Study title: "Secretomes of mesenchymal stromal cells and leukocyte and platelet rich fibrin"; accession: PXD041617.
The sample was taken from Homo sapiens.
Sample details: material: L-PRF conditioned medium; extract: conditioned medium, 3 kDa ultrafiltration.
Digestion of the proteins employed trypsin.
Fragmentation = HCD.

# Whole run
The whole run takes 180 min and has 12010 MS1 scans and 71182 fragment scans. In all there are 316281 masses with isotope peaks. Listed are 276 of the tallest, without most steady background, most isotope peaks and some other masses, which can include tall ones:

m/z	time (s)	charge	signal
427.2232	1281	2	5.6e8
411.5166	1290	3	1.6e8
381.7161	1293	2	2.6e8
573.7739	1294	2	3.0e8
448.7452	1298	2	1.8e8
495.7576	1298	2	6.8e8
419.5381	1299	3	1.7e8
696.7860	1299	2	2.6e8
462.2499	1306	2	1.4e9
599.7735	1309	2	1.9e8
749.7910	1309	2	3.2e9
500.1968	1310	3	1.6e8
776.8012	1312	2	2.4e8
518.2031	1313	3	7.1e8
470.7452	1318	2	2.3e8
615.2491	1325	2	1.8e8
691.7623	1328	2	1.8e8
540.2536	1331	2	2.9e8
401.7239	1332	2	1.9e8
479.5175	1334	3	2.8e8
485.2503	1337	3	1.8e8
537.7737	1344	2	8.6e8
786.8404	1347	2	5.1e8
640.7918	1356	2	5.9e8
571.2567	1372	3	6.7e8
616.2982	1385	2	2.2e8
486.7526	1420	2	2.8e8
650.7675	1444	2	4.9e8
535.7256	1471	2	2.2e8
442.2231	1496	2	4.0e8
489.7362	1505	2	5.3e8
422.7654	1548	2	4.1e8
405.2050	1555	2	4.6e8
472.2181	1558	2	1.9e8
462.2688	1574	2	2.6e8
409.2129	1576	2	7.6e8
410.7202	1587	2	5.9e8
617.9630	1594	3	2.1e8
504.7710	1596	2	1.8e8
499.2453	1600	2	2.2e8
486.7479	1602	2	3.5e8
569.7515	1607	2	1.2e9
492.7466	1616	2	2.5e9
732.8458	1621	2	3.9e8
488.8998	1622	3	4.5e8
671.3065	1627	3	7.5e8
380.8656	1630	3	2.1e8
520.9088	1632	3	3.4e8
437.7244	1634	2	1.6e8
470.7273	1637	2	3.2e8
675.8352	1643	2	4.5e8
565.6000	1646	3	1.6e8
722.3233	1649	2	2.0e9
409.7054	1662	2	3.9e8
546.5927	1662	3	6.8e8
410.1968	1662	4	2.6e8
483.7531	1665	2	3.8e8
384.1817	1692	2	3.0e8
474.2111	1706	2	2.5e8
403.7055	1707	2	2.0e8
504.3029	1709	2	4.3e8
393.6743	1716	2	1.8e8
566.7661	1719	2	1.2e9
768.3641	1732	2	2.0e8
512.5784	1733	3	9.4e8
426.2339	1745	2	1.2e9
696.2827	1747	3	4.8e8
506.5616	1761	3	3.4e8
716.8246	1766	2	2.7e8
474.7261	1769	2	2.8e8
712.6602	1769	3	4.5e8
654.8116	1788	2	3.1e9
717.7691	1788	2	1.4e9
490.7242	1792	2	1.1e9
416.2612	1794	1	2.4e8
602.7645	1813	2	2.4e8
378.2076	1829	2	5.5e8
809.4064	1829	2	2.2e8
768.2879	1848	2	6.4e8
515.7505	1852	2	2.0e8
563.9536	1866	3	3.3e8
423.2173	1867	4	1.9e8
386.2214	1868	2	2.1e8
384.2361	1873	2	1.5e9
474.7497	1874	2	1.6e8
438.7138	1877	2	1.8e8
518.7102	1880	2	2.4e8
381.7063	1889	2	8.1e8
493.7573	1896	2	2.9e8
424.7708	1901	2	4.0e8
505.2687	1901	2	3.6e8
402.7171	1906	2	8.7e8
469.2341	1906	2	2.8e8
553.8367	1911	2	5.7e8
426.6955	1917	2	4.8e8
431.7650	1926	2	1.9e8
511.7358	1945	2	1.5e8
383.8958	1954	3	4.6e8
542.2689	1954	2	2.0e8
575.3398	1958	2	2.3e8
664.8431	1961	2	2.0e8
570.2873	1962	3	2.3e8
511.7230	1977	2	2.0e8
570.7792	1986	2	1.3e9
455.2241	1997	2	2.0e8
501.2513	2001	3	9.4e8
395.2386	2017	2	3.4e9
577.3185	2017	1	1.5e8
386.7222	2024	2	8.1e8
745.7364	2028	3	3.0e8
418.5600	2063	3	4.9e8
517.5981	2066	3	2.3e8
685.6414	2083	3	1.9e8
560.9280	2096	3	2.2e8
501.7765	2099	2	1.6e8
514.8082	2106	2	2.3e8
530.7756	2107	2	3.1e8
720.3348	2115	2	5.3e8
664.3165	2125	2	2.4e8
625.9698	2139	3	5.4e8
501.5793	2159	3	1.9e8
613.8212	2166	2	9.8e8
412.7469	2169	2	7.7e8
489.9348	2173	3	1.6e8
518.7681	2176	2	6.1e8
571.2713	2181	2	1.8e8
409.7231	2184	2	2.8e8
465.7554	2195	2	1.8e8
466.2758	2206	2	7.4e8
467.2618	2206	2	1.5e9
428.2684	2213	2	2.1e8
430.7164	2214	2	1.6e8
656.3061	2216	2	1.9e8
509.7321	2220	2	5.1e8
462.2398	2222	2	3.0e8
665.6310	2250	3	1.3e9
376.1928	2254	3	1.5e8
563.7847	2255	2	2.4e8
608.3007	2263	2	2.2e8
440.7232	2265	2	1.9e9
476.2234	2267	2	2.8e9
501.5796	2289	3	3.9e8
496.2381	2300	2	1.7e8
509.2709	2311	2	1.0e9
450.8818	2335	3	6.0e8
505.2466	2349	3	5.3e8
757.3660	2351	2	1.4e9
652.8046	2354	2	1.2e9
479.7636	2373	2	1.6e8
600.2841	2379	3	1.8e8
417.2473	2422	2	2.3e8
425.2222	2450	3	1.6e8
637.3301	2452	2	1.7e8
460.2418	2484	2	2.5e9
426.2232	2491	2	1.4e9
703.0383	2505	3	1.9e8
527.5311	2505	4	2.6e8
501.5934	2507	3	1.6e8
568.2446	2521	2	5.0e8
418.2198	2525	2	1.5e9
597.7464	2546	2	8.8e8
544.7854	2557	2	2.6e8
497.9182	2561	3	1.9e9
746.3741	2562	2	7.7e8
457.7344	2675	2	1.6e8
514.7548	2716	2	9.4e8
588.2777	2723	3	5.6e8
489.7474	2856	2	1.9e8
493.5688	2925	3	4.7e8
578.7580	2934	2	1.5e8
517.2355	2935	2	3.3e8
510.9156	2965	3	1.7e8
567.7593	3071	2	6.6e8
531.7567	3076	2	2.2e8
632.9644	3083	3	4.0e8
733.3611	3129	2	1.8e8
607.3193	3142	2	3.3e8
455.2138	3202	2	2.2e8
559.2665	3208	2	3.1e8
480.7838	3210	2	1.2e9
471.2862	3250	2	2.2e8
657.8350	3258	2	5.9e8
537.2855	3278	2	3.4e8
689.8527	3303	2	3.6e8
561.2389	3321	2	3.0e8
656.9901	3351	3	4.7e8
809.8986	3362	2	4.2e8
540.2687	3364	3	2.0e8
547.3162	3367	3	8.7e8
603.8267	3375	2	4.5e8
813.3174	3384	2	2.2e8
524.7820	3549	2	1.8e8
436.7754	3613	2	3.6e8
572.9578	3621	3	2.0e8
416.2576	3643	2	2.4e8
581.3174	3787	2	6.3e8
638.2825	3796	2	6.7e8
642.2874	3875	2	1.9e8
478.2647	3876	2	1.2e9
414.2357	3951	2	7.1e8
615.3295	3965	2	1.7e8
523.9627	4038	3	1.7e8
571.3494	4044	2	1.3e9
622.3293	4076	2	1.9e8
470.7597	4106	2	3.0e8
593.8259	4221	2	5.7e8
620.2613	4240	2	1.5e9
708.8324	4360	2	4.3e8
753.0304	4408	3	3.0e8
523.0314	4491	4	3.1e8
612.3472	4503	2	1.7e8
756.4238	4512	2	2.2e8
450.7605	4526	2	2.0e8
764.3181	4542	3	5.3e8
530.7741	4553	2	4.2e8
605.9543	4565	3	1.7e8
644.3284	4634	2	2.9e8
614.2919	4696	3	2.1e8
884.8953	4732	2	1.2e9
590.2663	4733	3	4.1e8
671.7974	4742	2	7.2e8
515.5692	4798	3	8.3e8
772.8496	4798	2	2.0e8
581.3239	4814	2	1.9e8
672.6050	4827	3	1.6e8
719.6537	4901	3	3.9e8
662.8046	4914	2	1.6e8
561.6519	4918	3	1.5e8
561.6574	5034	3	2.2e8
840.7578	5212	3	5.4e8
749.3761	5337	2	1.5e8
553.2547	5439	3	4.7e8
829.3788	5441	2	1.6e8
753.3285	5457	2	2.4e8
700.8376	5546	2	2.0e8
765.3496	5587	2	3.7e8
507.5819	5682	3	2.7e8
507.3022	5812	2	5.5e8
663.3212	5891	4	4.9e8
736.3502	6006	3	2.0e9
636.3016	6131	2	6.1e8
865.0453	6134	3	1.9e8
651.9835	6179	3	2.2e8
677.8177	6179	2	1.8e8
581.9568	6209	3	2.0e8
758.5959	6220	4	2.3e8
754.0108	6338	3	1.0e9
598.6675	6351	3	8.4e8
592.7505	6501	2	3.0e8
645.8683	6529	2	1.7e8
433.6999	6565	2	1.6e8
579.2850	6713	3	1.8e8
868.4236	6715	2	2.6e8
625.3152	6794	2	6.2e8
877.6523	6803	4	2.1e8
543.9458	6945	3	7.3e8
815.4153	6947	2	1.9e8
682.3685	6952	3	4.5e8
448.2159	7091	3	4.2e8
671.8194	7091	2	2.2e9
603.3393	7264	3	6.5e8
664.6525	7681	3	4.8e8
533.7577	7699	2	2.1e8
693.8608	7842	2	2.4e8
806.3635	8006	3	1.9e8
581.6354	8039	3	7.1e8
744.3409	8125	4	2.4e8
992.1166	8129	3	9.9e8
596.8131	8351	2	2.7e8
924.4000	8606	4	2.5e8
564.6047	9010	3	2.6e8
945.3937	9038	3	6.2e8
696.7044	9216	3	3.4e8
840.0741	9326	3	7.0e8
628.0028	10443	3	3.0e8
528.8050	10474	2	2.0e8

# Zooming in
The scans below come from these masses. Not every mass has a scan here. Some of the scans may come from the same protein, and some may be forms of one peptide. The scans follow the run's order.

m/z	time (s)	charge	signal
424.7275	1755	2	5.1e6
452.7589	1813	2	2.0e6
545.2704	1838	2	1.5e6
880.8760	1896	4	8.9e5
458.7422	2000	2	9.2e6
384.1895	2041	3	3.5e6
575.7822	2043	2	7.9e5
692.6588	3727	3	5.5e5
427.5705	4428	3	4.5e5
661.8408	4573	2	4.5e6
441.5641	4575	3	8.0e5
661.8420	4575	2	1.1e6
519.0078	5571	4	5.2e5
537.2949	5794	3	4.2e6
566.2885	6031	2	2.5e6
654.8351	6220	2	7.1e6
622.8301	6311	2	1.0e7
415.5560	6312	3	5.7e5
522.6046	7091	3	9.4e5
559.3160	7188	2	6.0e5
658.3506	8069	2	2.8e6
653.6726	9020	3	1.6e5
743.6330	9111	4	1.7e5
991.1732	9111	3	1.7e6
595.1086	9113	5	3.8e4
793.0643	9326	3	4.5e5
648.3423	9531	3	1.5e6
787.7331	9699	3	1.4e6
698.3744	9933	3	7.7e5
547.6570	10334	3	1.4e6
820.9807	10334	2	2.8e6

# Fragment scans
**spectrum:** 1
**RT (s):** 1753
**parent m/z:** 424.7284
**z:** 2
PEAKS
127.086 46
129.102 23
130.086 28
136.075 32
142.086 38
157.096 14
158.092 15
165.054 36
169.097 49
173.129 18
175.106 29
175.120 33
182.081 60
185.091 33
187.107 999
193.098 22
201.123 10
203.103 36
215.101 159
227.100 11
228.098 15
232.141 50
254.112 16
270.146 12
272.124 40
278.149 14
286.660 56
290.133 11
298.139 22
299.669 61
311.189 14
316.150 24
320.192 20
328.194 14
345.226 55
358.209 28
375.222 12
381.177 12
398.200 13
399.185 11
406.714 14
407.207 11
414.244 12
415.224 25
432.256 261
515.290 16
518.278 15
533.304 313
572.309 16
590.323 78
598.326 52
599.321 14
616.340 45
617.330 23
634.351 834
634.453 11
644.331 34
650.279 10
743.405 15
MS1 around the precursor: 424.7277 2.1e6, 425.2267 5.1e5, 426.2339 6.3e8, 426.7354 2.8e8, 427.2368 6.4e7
Fragment assignments: y1-NH3 (158.092), internal VT-CO (173.129), internal TT-CO (175.106), y1 (175.120), internal TT-H2O (185.091), a2 (187.107), internal VT (201.123), internal TT (203.103), b2 (215.101), y2 (232.141), internal TTS-H2O (272.124), internal TTS (290.133), b3-H2O (298.139), b3 (316.150), y3-NH3 (328.194), y3 (345.226), y7-H2O^2 (358.209), b4-H2O (399.185), y4-H2O (414.244), y4-NH3 (415.224), y4 (432.256), y5-H2O (515.290), y5 (533.304), y6-H2O (616.340), y6-NH3 (617.330), y6 (634.351)
Best candidate: DVTTSIGR - high, 99%
Source protein: Apolipoprotein B-100 (APOB, P04114)

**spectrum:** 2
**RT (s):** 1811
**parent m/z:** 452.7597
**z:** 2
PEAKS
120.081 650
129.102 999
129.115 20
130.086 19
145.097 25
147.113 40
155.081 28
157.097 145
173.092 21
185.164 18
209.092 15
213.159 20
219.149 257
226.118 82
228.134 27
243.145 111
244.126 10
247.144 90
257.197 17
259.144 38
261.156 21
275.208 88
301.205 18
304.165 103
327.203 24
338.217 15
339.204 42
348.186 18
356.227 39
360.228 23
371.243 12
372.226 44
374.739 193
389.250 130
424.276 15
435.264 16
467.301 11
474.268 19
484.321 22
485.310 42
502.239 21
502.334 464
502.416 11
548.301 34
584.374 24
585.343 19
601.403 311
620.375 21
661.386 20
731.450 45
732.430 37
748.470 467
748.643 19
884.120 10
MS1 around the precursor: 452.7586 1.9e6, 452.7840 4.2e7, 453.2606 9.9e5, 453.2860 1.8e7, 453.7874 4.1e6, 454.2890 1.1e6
Fragment assignments: y1-H2O (129.102), y1-NH3 (130.086), a2 (145.097), y1 (147.113), b2-H2O (155.081), b2 (173.092), b3-H2O (226.118), y2-H2O (243.145), b3 (244.126), y2 (261.156), b4-H2O (339.204), y3 (348.186), y5 (548.301), y6 (661.386), y7 (732.430)
Best candidate: ATALSLSNK - fairly high, 90%
Source protein: Apolipoprotein B-100 (APOB, P04114)

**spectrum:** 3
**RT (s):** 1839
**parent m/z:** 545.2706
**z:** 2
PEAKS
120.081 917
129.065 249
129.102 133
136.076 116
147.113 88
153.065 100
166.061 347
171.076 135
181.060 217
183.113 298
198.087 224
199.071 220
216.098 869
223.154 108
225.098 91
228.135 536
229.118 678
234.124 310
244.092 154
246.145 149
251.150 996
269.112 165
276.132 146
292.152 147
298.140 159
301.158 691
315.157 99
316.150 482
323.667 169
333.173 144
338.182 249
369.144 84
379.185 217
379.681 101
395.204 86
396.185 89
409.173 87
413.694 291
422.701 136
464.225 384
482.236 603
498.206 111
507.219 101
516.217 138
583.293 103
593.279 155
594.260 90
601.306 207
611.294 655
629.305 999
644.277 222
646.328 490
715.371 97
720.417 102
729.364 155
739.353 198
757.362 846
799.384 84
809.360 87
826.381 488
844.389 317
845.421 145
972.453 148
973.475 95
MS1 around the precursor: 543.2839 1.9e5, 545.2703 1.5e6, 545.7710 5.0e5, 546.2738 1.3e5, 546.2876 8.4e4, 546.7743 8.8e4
Fragment assignments: imm. F (120.081), internal QS-H2O (198.087), internal QS (216.098), a2 (223.154), internal HS (225.098), y2-H2O (228.135), y2-NH3 (229.118), y2 (246.145), b2 (251.150), internal FQ (276.132), b6^2 (315.157), y3-NH3 (316.150), y3 (333.173), b3 (338.182), b7^2 (379.185), b4 (395.204), b8-H2O^2 (413.694), b8^2 (422.701), b5-H2O (464.225), b5 (482.236), a6 (601.306), b6-H2O (611.294), b6 (629.305), a7 (729.364), b7-H2O (739.353), b7 (757.362), b8-H2O (826.381), b8 (844.389), b9 (972.453)
Best candidate: IHSGSFQSQV - high, 99%
Source protein: Apolipoprotein B-100 (APOB, P04114)

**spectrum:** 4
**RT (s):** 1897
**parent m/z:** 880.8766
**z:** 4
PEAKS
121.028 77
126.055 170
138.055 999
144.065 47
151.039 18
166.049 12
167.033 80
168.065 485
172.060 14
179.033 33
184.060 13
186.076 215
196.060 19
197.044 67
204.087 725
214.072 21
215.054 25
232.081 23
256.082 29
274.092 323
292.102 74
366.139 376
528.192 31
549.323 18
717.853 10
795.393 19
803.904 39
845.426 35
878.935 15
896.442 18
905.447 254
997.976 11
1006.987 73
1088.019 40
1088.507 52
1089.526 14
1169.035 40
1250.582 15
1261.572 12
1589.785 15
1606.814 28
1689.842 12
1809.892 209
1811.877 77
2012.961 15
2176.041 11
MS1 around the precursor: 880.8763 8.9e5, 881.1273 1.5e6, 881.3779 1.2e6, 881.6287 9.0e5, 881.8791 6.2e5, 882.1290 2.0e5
Fragment assignments: -
Best candidate: no peptide assigned

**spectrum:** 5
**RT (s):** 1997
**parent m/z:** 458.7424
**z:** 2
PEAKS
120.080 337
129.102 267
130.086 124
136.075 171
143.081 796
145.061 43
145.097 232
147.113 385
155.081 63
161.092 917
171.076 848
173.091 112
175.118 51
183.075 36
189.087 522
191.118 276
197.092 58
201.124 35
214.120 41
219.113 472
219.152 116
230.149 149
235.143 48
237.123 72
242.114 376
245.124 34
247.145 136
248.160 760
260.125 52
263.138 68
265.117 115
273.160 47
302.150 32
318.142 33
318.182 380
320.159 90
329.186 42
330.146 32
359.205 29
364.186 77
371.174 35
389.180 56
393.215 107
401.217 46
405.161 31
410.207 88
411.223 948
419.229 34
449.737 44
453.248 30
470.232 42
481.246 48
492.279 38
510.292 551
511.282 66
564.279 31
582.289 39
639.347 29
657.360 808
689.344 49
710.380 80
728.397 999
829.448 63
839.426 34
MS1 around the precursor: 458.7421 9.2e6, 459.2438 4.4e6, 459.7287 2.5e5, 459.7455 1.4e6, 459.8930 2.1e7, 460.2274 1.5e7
Fragment assignments: imm. F (120.080), y1-H2O (129.102), y1-NH3 (130.086), imm. Y (136.075), internal TA-CO (145.097), y1 (147.113), internal TA-H2O (155.081), a2 (161.092), b2-H2O (171.076), internal TA (173.091), b2 (189.087), internal AF-CO (191.118), internal AF (219.113), y2-H2O (230.149), internal VY-CO (235.143), internal YT-CO (237.123), b3-H2O (242.114), internal FV (247.145), y2 (248.160), b3 (260.125), internal VY (263.138), internal YT (265.117), internal TAF-H2O (302.150), internal AFV (318.182), internal TAF (320.159), y5^2 (329.186), internal VYT (364.186), b4-H2O (389.180), y3-H2O (393.215), internal FVY (410.207), y3 (411.223), internal TAFV (419.229), prec-H2O^2 (449.737), internal AFVY (481.246), y4-H2O (492.279), y4 (510.292), y5-H2O (639.347), y5 (657.360), y6-H2O (710.380), y6 (728.397), y7 (829.448)
Best candidate: STAFVYTK - high, 99%
Source protein: Apolipoprotein B-100 (APOB, P04114)

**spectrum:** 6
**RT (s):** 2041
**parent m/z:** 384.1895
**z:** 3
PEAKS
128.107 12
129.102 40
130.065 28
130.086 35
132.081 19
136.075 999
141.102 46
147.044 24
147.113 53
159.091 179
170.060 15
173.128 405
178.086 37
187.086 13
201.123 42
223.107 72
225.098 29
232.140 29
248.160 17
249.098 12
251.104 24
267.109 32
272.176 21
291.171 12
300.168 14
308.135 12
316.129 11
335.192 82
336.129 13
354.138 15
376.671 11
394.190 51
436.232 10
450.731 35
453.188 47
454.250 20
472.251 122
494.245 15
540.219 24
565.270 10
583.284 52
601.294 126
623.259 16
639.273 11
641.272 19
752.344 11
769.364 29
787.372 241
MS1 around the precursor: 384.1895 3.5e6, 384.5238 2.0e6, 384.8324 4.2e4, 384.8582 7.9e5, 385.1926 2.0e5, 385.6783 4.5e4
Fragment assignments: y1-H2O (129.102), y1-NH3 (130.086), imm. Y (136.075), y1 (147.113), internal SL-CO (173.128), internal SL (201.123), a2 (223.107), internal HS (225.098), y2 (248.160), internal EH-H2O (249.098), b2 (251.104), internal EH (267.109), internal LW-CO (272.176), internal LW (300.168), internal WE (316.129), y3 (335.192), internal EHS-H2O (336.129), internal EHS (354.138), y6^2 (394.190), y7^2 (450.731), internal WEH (453.188), y4 (472.251), y8^2 (494.245), internal WEHS (540.219), y5-H2O (583.284), y5 (601.294), y6-H2O (769.364), y6 (787.372)
Best candidate: YSLWEHSTK - high, 99%
Source protein: Apolipoprotein B-100 (APOB, P04114)

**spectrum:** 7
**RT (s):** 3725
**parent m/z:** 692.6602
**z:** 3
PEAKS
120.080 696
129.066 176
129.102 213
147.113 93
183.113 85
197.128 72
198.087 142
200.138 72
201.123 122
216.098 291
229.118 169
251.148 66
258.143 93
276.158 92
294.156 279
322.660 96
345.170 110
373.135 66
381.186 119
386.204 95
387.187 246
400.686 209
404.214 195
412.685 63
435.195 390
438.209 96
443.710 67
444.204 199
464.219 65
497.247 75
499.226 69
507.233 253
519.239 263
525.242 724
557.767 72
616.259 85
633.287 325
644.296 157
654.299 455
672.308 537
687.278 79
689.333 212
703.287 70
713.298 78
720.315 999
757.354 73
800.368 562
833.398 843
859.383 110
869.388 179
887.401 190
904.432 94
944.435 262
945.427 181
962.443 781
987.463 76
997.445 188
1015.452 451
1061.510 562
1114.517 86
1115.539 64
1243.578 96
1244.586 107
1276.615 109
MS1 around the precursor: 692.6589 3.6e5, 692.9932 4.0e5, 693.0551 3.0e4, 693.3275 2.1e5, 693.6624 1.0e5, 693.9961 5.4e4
Fragment assignments: imm. F (120.080), a1 (129.102), y1 (147.113), internal LS-H2O (183.113), internal QS-H2O (198.087), internal LS (201.123), internal QS (216.098), internal VE (229.118), y2-H2O (258.143), y2 (276.158), b2 (294.156), internal DQE (373.135), b3 (381.186), y3-H2O (386.204), y3-NH3 (387.187), b7^2 (400.686), y3 (404.214), b8-H2O^2 (435.195), b4 (438.209), b8^2 (444.204), a5 (497.247), b9-H2O^2 (499.226), b5-H2O (507.233), y4 (519.239), b5 (525.242), b10^2 (557.767), y5-NH3 (616.259), y5 (633.287), b6-H2O (654.299), b6 (672.308), y6-NH3 (703.287), y6 (720.315), b7 (800.368), y7 (833.398), b8-H2O (869.388), b8 (887.401), y8-H2O (944.435), y8 (962.443), a9 (987.463), b9-H2O (997.445), b9 (1015.452), y9 (1061.510), b10 (1114.517), b11 (1243.578), b11 isotope (1244.586)
Best candidate: (carb)-IHSGSFQSQVELSNDQEK - fairly high, 85%
Source protein: Apolipoprotein B-100 (APOB, P04114)

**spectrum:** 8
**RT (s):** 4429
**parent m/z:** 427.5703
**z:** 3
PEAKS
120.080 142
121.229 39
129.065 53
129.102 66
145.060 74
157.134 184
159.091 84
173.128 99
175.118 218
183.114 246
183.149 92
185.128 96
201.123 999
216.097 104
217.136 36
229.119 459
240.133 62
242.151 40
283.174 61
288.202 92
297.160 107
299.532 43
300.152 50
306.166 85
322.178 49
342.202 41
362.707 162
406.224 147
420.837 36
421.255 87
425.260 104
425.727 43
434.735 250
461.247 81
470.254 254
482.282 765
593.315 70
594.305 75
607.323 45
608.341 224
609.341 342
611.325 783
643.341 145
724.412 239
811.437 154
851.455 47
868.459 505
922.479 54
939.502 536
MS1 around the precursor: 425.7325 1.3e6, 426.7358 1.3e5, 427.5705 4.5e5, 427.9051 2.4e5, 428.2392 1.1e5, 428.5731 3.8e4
Fragment assignments: internal AG (129.065), internal GS (145.060), internal IA-CO (157.134), y1 (175.118), internal IA (185.128), a2 (201.123), internal AGS (216.097), b2 (229.119), internal IAG (242.151), y2 (288.202), y5-H2O^2 (297.160), internal DIA (300.152), y5^2 (306.166), b3 (342.202), y6^2 (362.707), y7^2 (406.224), y3 (425.260), y8-H2O^2 (425.727), y8^2 (434.735), y9-H2O^2 (461.247), b5 (470.254), y4 (482.282), y5-H2O (593.315), y5-NH3 (594.305), y5 (611.325), y6 (724.412), y7 (811.437), y8 (868.459), y9-NH3 (922.479), y9 (939.502)
Best candidate: LDIAGSLEGHLR - high, 99%
Source protein: Apolipoprotein B-100 (APOB, P04114)

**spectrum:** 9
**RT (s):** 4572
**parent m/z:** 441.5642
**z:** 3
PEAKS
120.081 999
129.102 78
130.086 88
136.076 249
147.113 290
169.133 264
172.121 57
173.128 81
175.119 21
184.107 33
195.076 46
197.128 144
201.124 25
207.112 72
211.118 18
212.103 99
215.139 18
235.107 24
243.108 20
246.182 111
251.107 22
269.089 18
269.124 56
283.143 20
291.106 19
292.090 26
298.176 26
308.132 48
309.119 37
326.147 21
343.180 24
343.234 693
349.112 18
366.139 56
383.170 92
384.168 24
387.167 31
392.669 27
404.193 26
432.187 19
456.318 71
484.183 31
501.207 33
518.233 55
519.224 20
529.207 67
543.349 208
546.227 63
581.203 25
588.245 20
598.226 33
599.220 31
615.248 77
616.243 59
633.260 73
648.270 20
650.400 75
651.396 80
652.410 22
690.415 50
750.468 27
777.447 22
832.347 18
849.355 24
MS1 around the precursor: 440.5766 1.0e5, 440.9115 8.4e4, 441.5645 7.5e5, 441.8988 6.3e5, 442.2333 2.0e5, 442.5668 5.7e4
Fragment assignments: imm. F (120.081), y1-H2O (129.102), y1-NH3 (130.086), imm. Y (136.076), y1 (147.113), internal PV-CO (169.133), y3^2 (172.121), internal SI-CO (173.128), a2 (184.107), b2-NH3 (195.076), internal PV (197.128), internal SI (201.124), internal SF-CO (207.112), b2 (212.103), internal SF (235.107), y2 (246.182), internal PNG (269.124), internal SIP (298.176), b3-H2O (308.132), b3-NH3 (309.119), b3 (326.147), y3 (343.234), b4-NH3 (366.139), b4 (383.170), internal PNGY (432.187), y4 (456.318), a5 (518.233), b5-NH3 (529.207), y5 (543.349), b5 (546.227), b6-H2O (615.248), b6-NH3 (616.243), b6 (633.260), y6 (690.415), y7 (777.447), b8-H2O (849.355)
Best candidate: NPNGYSFSIPVK - high, 99%
Source protein: Apolipoprotein B-100 (APOB, P04114)

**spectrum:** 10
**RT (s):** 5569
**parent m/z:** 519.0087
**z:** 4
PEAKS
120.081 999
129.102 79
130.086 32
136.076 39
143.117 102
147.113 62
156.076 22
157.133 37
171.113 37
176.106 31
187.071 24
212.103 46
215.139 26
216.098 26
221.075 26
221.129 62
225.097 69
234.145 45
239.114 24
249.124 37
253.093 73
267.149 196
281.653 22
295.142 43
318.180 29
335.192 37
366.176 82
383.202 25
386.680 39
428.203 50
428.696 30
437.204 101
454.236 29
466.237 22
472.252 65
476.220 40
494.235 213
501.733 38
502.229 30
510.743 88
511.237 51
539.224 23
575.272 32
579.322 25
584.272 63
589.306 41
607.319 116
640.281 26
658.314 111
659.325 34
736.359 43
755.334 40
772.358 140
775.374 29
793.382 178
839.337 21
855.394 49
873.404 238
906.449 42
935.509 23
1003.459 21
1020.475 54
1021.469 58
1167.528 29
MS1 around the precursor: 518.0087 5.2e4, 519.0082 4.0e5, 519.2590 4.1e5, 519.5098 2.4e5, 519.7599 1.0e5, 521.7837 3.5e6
Fragment assignments: imm. F (120.081), y1-H2O (129.102), y1-NH3 (130.086), internal GL-CO (143.117), y1 (147.113), internal GL (171.113), internal EG (187.071), internal TN (216.098), internal FT-CO (221.129), a2 (225.097), y2 (234.145), internal HT (239.114), internal FT (249.124), b2 (253.093), internal FF-CO (267.149), internal FF (295.142), internal GLF (318.180), y3 (335.192), b3 (366.176), y7^2 (386.680), y8-H2O^2 (428.203), y8-NH3^2 (428.696), y8^2 (437.204), y4-H2O (454.236), a4 (466.237), y4 (472.252), b4-H2O (476.220), b4 (494.235), y9-H2O^2 (501.733), y9-NH3^2 (502.229), y9^2 (510.743), y10-H2O^2 (575.272), a5 (579.322), y10^2 (584.272), b5-H2O (589.306), b5 (607.319), y6 (658.314), b6 (736.359), y7-NH3 (755.334), y7 (772.358), b7-H2O (775.374), b7 (793.382), y8-H2O (855.394), y8 (873.404), y9 (1020.475)
Best candidate: N(deam)HLQLEGLFFTNGEHTSK - high, 99%
Source protein: Apolipoprotein B-100 (APOB, P04114)

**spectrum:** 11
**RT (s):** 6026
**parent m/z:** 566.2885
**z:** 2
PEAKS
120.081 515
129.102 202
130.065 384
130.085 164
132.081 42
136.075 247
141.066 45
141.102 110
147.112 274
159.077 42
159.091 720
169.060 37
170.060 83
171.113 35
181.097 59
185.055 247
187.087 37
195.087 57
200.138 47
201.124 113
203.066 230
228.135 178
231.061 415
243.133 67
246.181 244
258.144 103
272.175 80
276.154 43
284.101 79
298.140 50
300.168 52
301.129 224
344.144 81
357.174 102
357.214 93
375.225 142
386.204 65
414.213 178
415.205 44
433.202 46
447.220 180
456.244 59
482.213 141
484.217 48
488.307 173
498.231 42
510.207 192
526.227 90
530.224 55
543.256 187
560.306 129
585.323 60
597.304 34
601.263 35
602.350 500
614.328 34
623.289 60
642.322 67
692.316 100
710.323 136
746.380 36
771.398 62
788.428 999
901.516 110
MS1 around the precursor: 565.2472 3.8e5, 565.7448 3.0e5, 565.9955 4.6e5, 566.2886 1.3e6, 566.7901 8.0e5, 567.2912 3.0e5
Fragment assignments: y1-H2O (129.102), y1-NH3 (130.085), y1 (147.112), imm. W (159.091), internal NL-CO (200.138), a2 (203.066), internal NL (228.135), b2 (231.061), internal LE (243.133), y2 (246.181), internal IW-CO (272.175), internal IW (300.168), internal WN (301.129), b3 (344.144), internal NLE (357.174), y3-H2O (357.214), y3 (375.225), y6-NH3^2 (386.204), internal IWN (414.213), internal NLEV (456.244), y4 (488.307), b4 (530.224), internal WNLE (543.256), y5-NH3 (585.323), y5 (602.350), y6-NH3 (771.398), y6 (788.428), y7 (901.516)
Best candidate: DDIWNLEVK - high, 99%
Source protein: Apolipoprotein B-100 (APOB, P04114)

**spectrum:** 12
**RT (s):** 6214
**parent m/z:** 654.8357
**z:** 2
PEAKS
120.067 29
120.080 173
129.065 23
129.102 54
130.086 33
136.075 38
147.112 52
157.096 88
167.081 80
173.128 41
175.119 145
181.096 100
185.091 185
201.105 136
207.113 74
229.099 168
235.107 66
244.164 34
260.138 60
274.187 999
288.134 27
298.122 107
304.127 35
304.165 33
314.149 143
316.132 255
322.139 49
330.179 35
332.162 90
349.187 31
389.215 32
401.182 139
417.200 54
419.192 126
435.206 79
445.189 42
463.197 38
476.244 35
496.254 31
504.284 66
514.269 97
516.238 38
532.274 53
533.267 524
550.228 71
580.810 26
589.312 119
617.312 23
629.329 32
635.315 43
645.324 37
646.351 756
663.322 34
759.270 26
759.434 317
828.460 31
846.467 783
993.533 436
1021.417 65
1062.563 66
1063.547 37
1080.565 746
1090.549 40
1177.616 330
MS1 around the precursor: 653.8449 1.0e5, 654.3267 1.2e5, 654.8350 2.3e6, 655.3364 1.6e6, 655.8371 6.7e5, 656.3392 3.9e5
Fragment assignments: imm. F (120.080), internal PS-CO (157.096), internal PS-H2O (167.081), y1 (175.119), internal PS (185.091), a2 (201.105), internal SF-CO (207.113), b2 (229.099), internal SF (235.107), y2 (274.187), a3 (288.134), b3-H2O (298.122), internal SFS-H2O (304.127), internal PSF-H2O (314.149), b3 (316.132), internal SFS (322.139), internal PSF (332.162), y3 (389.215), internal PSFS (419.192), a4 (435.206), b4-H2O (445.189), b4 (463.197), y4 (476.244), y5-NH3 (516.238), y10-NH3^2 (532.274), y5 (533.267), b5 (550.228), y11^2 (589.312), y6-NH3 (629.329), y6 (646.351), b6 (663.322), y7 (759.434), y8-H2O (828.460), y8 (846.467), y9 (993.533), y10-H2O (1062.563), y10-NH3 (1063.547), y10 (1080.565), y11 (1177.616)
Best candidate: MPSFSILGSDVR - high, 99%
Source protein: Apolipoprotein B-100 (APOB, P04114)

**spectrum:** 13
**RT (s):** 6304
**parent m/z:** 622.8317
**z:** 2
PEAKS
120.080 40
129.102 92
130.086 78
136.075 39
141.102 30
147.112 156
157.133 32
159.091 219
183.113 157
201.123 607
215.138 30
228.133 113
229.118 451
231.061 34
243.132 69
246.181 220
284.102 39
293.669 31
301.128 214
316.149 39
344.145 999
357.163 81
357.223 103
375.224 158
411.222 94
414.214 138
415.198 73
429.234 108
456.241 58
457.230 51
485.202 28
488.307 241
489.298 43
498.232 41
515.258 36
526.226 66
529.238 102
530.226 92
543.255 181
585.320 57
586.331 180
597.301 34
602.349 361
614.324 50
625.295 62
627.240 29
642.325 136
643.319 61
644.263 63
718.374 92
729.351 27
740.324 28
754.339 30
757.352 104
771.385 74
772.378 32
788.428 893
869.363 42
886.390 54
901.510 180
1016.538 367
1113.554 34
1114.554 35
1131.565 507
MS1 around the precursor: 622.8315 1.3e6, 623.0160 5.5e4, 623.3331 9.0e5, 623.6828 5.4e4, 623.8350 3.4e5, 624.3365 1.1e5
Compared with scan 11, this peptide measures about 113.09 Da heavier. Shared peaks include scan 11's y1, y2, y3, y4, y5, y6 and y7. Shifted by that mass: scan 11's b2 to 344.145 (b3 here), b3 to 457.230 (b4 here).
Fragment assignments: y1-H2O (129.102), y1-NH3 (130.086), y1 (147.112), imm. W (159.091), a2 (201.123), internal LE-CO (215.138), internal NL (228.133), b2 (229.118), internal DD (231.061), internal LE (243.132), y2 (246.181), internal WN (301.128), a3 (316.149), b3 (344.145), y3 (375.224), internal IWN (414.214), internal DIW (415.198), a4 (429.234), internal NLEV (456.241), b4 (457.230), y4 (488.307), internal DIWN (529.238), internal DDIW (530.226), internal WNLE (543.255), y5-NH3 (585.320), y5 (602.349), b5-H2O (625.295), a6 (729.351), b6-NH3 (740.324), b6 (757.352), y6 (788.428), y7 (901.510), y8 (1016.538), y9-H2O (1113.554), y9-H2O isotope (1114.554), y9 (1131.565)
Best candidate: IDDIWNLEVK - high, 99%
Source protein: Apolipoprotein B-100 (APOB, P04114)

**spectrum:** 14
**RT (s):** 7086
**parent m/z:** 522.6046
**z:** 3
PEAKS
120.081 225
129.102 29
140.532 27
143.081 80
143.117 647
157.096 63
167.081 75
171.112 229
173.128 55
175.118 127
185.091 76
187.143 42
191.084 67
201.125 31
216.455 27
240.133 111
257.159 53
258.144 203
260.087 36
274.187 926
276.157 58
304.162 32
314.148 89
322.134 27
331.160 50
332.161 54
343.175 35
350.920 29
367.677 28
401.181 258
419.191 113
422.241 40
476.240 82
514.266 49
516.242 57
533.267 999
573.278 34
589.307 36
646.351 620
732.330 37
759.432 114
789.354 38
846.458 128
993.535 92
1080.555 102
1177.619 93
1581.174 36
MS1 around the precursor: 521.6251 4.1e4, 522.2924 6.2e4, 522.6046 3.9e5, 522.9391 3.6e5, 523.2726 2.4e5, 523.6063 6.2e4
Relative to scan 12, this peptide measures about 257.14 Da heavier. The peaks in common include that scan's y5, y6, y7, y8, y9, y10, y11 and y11^2.
Fragment assignments: imm. F (120.081), a2 (143.117), internal PS-CO (157.096), internal PS-H2O (167.081), b2 (171.112), internal SI-CO (173.128), y1 (175.118), internal PS (185.091), internal SI (201.125), b3-H2O (240.133), y2-NH3 (257.159), b3 (258.144), internal GSD (260.087), y2 (274.187), internal PSF-H2O (314.148), internal PSF (332.161), internal PSFS (419.191), y4 (476.240), y5-NH3 (516.242), y5 (533.267), y11^2 (589.307), y6 (646.351), y7 (759.432), b8-H2O (789.354), y8 (846.458), y9 (993.535), y10 (1080.555), y11 (1177.619)
Best candidate: AVSMPSFSILGSDVR - high, 99%
Source protein: Apolipoprotein B-100 (APOB, P04114)

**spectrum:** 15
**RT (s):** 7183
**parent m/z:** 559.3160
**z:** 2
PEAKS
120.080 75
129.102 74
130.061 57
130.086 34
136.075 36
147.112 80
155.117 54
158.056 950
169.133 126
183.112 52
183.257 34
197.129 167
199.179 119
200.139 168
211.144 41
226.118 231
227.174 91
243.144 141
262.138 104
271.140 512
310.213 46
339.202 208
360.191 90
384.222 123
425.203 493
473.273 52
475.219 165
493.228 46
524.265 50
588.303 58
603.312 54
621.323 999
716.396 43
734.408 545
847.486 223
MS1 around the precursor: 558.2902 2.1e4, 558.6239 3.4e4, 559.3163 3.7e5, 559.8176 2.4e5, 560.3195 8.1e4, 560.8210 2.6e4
Fragment assignments: y1-H2O (129.102), a1 (130.061), y1-NH3 (130.086), imm. Y (136.075), y1 (147.112), b1 (158.056), internal PV-CO (169.133), internal PV (197.129), internal II-CO (199.179), internal LP (211.144), internal II (227.174), a2 (243.144), y2 (262.138), b2 (271.140), internal LPV (310.213), internal PVY (360.191), b3 (384.222), y3 (425.203), internal LPVY (473.273), internal PVYD (475.219), y4 (524.265), y5-H2O (603.312), y5 (621.323), y6-H2O (716.396), y6 (734.408), y7 (847.486)
Best candidate: (carb)-NIILPVYDK - fairly high, 90%
Source protein: Apolipoprotein B-100 (APOB, P04114)

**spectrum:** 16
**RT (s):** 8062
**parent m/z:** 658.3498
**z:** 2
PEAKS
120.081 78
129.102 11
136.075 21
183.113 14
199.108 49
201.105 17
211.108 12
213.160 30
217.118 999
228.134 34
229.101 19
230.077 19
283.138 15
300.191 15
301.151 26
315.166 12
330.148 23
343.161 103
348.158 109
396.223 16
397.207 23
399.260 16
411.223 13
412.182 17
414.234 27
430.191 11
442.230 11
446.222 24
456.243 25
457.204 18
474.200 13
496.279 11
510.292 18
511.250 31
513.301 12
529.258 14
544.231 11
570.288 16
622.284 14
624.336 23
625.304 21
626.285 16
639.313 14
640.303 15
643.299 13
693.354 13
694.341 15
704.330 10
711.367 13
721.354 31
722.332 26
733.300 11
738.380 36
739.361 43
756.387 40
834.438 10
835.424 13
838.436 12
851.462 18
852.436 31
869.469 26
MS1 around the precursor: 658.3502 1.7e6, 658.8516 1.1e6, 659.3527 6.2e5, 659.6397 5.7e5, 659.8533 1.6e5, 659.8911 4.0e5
Fragment assignments: y2-H2O (199.108), internal MP-CO (201.105), b2-NH3 (211.108), internal VL (213.160), y2 (217.118), b2 (228.134), internal MP (229.101), internal ND (230.077), internal NSV-H2O (283.138), internal SVL (300.191), internal NSV (301.151), a3 (315.166), y3-H2O (330.148), b3 (343.161), y3 (348.158), internal SVLV (399.260), internal LNSV (414.234), internal DLNS (430.191), b4 (456.243), internal NDLN (457.204), b5 (570.288), b6-H2O (639.313), b7-H2O (738.380), b7-NH3 (739.361), b7 (756.387), b8-H2O (851.462), b8 (869.469)
Best candidate: LNDLNSVLVMPT - high, 99%
Source protein: Apolipoprotein B-100 (APOB, P04114)

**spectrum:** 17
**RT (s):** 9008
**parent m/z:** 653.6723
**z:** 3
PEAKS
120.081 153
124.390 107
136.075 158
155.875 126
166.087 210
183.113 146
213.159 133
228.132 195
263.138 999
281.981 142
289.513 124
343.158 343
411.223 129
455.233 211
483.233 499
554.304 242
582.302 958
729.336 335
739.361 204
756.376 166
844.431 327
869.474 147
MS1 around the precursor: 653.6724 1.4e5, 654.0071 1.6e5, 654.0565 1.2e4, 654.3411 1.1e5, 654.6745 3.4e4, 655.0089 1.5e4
Compared with scan 16, the neutral mass is about 643.31 Da heavier. Recurring here: scan 16's b2, b3, b7 and b8.
Fragment assignments: imm. F (120.081), y1 (166.087), internal VL (213.159), b2 (228.132), y2 (263.138), b3 (343.158), internal PTFH (483.233), internal PTFHV (582.302), b7-NH3 (739.361), b7 (756.376), y7 (844.431), b8 (869.474)
Best candidate: LNDLNSVLVM(ox)PTFHVPF - fairly high, 90%
Source protein: Apolipoprotein B-100 (APOB, P04114)

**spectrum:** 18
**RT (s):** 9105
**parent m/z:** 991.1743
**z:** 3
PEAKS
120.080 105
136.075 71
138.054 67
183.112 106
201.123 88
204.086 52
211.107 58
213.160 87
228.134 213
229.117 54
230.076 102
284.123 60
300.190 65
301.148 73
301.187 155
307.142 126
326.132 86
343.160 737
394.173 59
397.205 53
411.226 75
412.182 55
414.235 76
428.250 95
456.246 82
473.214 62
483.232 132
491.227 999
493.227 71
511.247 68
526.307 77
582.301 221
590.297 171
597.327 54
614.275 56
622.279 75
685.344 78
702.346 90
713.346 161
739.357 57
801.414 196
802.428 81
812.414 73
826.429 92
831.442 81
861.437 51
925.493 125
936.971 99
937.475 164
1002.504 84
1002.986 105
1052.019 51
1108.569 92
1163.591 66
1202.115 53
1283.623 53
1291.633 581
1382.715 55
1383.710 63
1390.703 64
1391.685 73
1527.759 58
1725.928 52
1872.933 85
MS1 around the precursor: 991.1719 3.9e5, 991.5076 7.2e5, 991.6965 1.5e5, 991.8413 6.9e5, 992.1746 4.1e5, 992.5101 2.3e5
Compared with scan 16, this peptide measures about 1655.82 Da heavier. Recurring here: scan 16's b2, b3 and b4. Shifted by that mass: scan 16's y2 to 1872.933 (y16 here).
Fragment assignments: imm. F (120.080), internal DL-CO (201.123), b2-NH3 (211.107), internal VL (213.160), b2 (228.134), internal DL (229.117), internal ND (230.076), internal SVL (300.190), internal NSV (301.148), y2 (307.142), b3-NH3 (326.132), b3 (343.160), y3 (394.173), internal LNSV (414.235), a4 (428.250), b4 (456.246), y4-H2O (473.214), internal PTFH (483.232), y4 (491.227), internal PTFHV (582.301), y5 (590.297), internal PFTDLQ (702.346), b7-NH3 (739.357), y7 (831.442), y16^2 (936.971), y16^2 isotope (937.475), y17^2 (1002.504), y18^2 (1052.019), y19^2 (1108.569), y11 (1291.633), y12 (1390.703), y13 (1527.759), y16 (1872.933)
Best candidate: LNDLNSVLVMPTFHVPFTDLQVPSC(cam)K - high, 99%
Source protein: Apolipoprotein B-100 (APOB, P04114)

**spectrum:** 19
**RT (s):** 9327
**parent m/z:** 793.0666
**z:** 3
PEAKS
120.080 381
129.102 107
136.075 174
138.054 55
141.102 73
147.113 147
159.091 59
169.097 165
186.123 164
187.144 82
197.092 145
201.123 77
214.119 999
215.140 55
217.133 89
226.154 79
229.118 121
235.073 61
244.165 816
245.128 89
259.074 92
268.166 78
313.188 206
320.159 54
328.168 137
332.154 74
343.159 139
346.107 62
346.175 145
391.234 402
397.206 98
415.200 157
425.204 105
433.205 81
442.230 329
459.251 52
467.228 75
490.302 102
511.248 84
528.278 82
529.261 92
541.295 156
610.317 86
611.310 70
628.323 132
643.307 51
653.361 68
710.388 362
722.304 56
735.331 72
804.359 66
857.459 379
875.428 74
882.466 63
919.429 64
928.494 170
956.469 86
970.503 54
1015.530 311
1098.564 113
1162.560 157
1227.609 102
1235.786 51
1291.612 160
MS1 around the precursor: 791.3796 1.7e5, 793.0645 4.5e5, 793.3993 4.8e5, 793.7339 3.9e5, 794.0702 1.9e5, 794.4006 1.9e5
Fragment assignments: imm. F (120.080), y1-H2O (129.102), imm. Y (136.075), y1 (147.113), a2 (186.123), internal TI-CO (187.144), b2-NH3 (197.092), internal VE-CO (201.123), b2 (214.119), internal TI (215.140), internal PF-CO (217.133), y2-H2O (226.154), internal VE (229.118), internal M(ox)S (235.073), y2 (244.165), internal PF (245.128), b3 (313.188), internal GYV (320.159), internal PFT-H2O (328.168), internal NVE (343.159), internal PFT (346.175), y3 (391.234), b4-NH3 (425.204), internal SPFT (433.205), b4 (442.230), internal FGYV (467.228), y4 (490.302), b5 (541.295), b6-H2O (610.317), b6-NH3 (611.310), b6 (628.323), y5 (653.361), y6 (710.388), y7 (857.459), y15^2 (875.428), y8 (928.494), b9-NH3 (956.469), y9 (1015.530), y10-CH4SO (1098.564), y10 (1162.560), y11-CH4SO (1227.609), y11 (1291.612)
Best candidate: VNVEVSPFTIEM(ox)SAFGYVFPK - high, 99%
Source protein: Apolipoprotein B-100 (APOB, P04114)

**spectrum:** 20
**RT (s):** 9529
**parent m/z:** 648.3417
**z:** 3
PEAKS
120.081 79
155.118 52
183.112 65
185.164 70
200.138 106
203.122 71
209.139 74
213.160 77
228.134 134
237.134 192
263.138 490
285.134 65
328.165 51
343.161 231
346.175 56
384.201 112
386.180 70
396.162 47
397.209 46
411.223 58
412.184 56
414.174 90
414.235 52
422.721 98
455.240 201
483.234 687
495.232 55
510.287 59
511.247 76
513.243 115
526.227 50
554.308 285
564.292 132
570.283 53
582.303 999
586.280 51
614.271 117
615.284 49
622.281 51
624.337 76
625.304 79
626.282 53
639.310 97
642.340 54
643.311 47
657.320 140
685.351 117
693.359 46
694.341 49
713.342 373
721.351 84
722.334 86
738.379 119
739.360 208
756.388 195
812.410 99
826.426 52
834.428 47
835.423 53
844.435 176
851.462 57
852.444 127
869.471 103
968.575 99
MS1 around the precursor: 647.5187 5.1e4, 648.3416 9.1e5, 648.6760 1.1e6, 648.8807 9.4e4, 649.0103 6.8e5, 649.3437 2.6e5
Compared with scan 17, the neutral mass is about 15.99 Da lighter. Recurring here: that scan's b2, b3, b7, b8, y2 and y7.
Fragment assignments: imm. F (120.081), a2 (200.138), b2 (228.134), y2 (263.138), internal PTF-H2O (328.165), b3 (343.161), internal PTF (346.175), internal FHV (384.201), internal TFH (386.180), internal LNSV (414.235), y7^2 (422.721), internal PTFH (483.234), b5 (570.283), internal PTFHV (582.303), b6-H2O (639.310), prec-H2O^3 (642.340), b6 (657.320), b7-H2O (738.379), b7-NH3 (739.360), b7 (756.388), y7-H2O (826.426), y7 (844.435), b8-H2O (851.462), b8-NH3 (852.444), b8 (869.471)
Best candidate: LNDLNSVLVMPTFHVPF - high, 99%
Source protein: Apolipoprotein B-100 (APOB, P04114)

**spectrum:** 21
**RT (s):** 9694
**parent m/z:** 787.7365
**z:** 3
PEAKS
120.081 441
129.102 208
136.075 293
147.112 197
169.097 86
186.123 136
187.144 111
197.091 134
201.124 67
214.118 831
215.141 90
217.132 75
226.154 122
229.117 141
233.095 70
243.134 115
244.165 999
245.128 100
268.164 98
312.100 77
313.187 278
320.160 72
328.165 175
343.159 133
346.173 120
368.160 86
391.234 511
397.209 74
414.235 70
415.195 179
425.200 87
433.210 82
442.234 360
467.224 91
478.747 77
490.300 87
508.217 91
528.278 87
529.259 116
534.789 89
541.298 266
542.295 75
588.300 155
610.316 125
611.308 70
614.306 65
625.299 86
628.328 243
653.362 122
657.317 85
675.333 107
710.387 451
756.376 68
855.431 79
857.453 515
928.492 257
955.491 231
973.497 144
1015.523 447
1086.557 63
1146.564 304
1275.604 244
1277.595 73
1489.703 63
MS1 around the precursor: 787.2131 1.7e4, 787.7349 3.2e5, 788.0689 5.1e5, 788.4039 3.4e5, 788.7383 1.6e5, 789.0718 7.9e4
Against scan 19, this peptide measures about 15.99 Da lighter. The peaks in common include scan 19's y2, y3, y4, y5, y6, y7, y8 and y9. Shifted by that mass: that scan's y10 to 1146.564, y11 to 1275.604.
Fragment assignments: imm. F (120.081), y1-H2O (129.102), imm. Y (136.075), y1 (147.112), a2 (186.123), internal TI-CO (187.144), b2-NH3 (197.091), internal VE-CO (201.124), b2 (214.118), internal TI (215.141), internal PF-CO (217.132), y2-H2O (226.154), internal VE (229.117), internal IE (243.134), y2 (244.165), internal PF (245.128), b3 (313.187), internal GYV (320.160), internal PFT-H2O (328.165), internal NVE (343.159), internal PFT (346.173), internal FGY (368.160), y3 (391.234), a4 (414.235), b4-NH3 (425.200), internal SPFT (433.210), b4 (442.234), y4 (490.300), b5 (541.298), internal PFTIE (588.300), b6-H2O (610.316), b6-NH3 (611.308), b6 (628.328), y5 (653.362), y6 (710.387), b8-NH3 (855.431), y7 (857.453), y8 (928.492), b9-H2O (955.491), b9 (973.497), y9 (1015.523), y10 (1146.564), y11 (1275.604)
Best candidate: VNVEVSPFTIEMSAFGYVFPK - high, 99%
Source protein: Apolipoprotein B-100 (APOB, P04114)

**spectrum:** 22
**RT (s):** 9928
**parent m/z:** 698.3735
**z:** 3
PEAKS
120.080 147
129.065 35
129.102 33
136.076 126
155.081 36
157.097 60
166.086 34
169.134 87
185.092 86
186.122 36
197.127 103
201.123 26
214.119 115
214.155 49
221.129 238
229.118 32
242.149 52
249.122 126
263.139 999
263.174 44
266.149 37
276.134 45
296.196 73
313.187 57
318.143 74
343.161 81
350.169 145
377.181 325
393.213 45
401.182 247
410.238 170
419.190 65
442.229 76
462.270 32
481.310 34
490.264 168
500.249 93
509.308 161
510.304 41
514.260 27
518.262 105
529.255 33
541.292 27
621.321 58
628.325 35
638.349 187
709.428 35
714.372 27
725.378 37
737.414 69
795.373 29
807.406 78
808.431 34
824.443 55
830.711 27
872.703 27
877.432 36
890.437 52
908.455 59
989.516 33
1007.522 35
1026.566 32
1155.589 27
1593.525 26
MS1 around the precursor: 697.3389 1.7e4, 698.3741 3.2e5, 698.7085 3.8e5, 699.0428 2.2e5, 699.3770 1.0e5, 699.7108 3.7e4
Fragment assignments: imm. F (120.080), imm. Y (136.076), internal PG (155.081), internal SP-CO (157.097), y1 (166.086), internal VP-CO (169.134), internal SP (185.092), internal VN-CO (186.122), internal VP (197.127), internal TV (201.123), internal VN (214.119), internal QI-CO (214.155), a2 (221.129), internal VE (229.118), internal QI (242.149), b2 (249.122), y2 (263.139), internal FQ (276.134), internal VPV (296.196), internal VVN (313.187), internal PGY (318.143), internal NVE (343.161), y3 (350.169), b3 (377.181), internal PVVN (410.238), internal PGYT (419.190), internal VNVE (442.229), a4 (462.270), b4 (490.264), internal PVVNV (509.308), internal PGYTV (518.262), internal PVVNVE (638.349), b7 (807.406), b8-H2O (890.437), b8 (908.455), y9 (989.516), b9 (1007.522)
Best candidate: TFQIPGYTVPVVNVEVSPF - high, 99%
Source protein: Apolipoprotein B-100 (APOB, P04114)

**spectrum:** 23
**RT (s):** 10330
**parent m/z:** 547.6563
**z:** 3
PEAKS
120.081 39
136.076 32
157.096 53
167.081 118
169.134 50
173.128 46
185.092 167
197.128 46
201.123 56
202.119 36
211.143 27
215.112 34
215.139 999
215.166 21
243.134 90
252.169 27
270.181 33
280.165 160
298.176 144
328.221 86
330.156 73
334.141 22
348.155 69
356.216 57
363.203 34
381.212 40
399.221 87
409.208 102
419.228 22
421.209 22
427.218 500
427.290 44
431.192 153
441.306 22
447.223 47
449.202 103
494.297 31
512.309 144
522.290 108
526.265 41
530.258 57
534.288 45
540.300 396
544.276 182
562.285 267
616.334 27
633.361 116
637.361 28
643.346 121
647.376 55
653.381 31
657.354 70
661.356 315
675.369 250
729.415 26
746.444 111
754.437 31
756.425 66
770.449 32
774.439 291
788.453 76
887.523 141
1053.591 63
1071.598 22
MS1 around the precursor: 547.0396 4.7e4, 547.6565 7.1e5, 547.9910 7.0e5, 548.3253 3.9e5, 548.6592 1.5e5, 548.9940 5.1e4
Fragment assignments: imm. Y (136.076), a2 (169.134), b2 (197.128), y2 (215.139), internal LPS-H2O (280.165), internal LPS (298.176), y3 (328.221), internal PSY (348.155), internal LEL (356.216), a4 (419.228), internal PSLE (427.218), internal TLIL (441.306), b4 (447.223), internal PSYT (449.202), b5-H2O (530.258), internal PSLEL (540.300), internal PSYTL (562.285), a6 (633.361), b6-H2O (643.346), b6 (661.356), internal PSYTLI (675.369), a7 (746.444), y7 (754.437), b7-H2O (756.425), b7 (774.439), b8 (887.523), b10-H2O (1053.591), b10 (1071.598)
Best candidate: VPSYTLILPSLELPV - high, 99%
Source protein: Apolipoprotein B-100 (APOB, P04114)

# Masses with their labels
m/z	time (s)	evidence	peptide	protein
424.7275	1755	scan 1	DVTTSIGR	APOB
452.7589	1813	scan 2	ATALSLSNK	APOB
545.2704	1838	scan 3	IHSGSFQSQV	APOB
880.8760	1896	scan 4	no label	-
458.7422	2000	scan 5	STAFVYTK	APOB
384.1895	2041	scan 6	YSLWEHSTK	APOB
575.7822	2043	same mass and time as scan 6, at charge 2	YSLWEHSTK	APOB
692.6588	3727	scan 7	(carb)-IHSGSFQSQVELSNDQEK	APOB
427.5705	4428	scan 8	LDIAGSLEGHLR	APOB
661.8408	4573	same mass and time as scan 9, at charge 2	NPNGYSFSIPVK	APOB
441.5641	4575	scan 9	NPNGYSFSIPVK	APOB
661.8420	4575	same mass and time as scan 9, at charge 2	NPNGYSFSIPVK	APOB
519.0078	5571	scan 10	N(deam)HLQLEGLFFTNGEHTSK	APOB
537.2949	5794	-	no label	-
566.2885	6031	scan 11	DDIWNLEVK	APOB
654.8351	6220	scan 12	MPSFSILGSDVR	APOB
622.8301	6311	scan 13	IDDIWNLEVK	APOB
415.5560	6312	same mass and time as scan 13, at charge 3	IDDIWNLEVK	APOB
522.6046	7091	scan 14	AVSMPSFSILGSDVR	APOB
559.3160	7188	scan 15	(carb)-NIILPVYDK	APOB
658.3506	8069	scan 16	LNDLNSVLVMPT	APOB
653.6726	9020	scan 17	LNDLNSVLVM(ox)PTFHVPF	APOB
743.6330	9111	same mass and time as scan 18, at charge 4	LNDLNSVLVMPTFHVPFTDLQVPSC(cam)K	APOB
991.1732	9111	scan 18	LNDLNSVLVMPTFHVPFTDLQVPSC(cam)K	APOB
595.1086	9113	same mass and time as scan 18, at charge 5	LNDLNSVLVMPTFHVPFTDLQVPSC(cam)K	APOB
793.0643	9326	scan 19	VNVEVSPFTIEM(ox)SAFGYVFPK	APOB
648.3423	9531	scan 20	LNDLNSVLVMPTFHVPF	APOB
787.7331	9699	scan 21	VNVEVSPFTIEMSAFGYVFPK	APOB
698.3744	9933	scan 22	TFQIPGYTVPVVNVEVSPF	APOB
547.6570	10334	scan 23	VPSYTLILPSLELPV	APOB
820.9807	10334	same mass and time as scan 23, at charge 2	VPSYTLILPSLELPV	APOB

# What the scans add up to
- Scans 1, 2, 3, 5, 6, 7, 8, 9, 10, 11, 12, 13, 14, 15, 16, 17, 18, 19, 20, 21, 22 and 23: 20 peptides of Apolipoprotein B-100 (APOB, P04114). These scans cover residues 3245-3306, 3396-3404, 3538-3547, 3560-3586, 3639-3656, 3659-3670, 3674-3682, 3691-3698, 3705-3724 and 3737-3762 of its 4563 residues.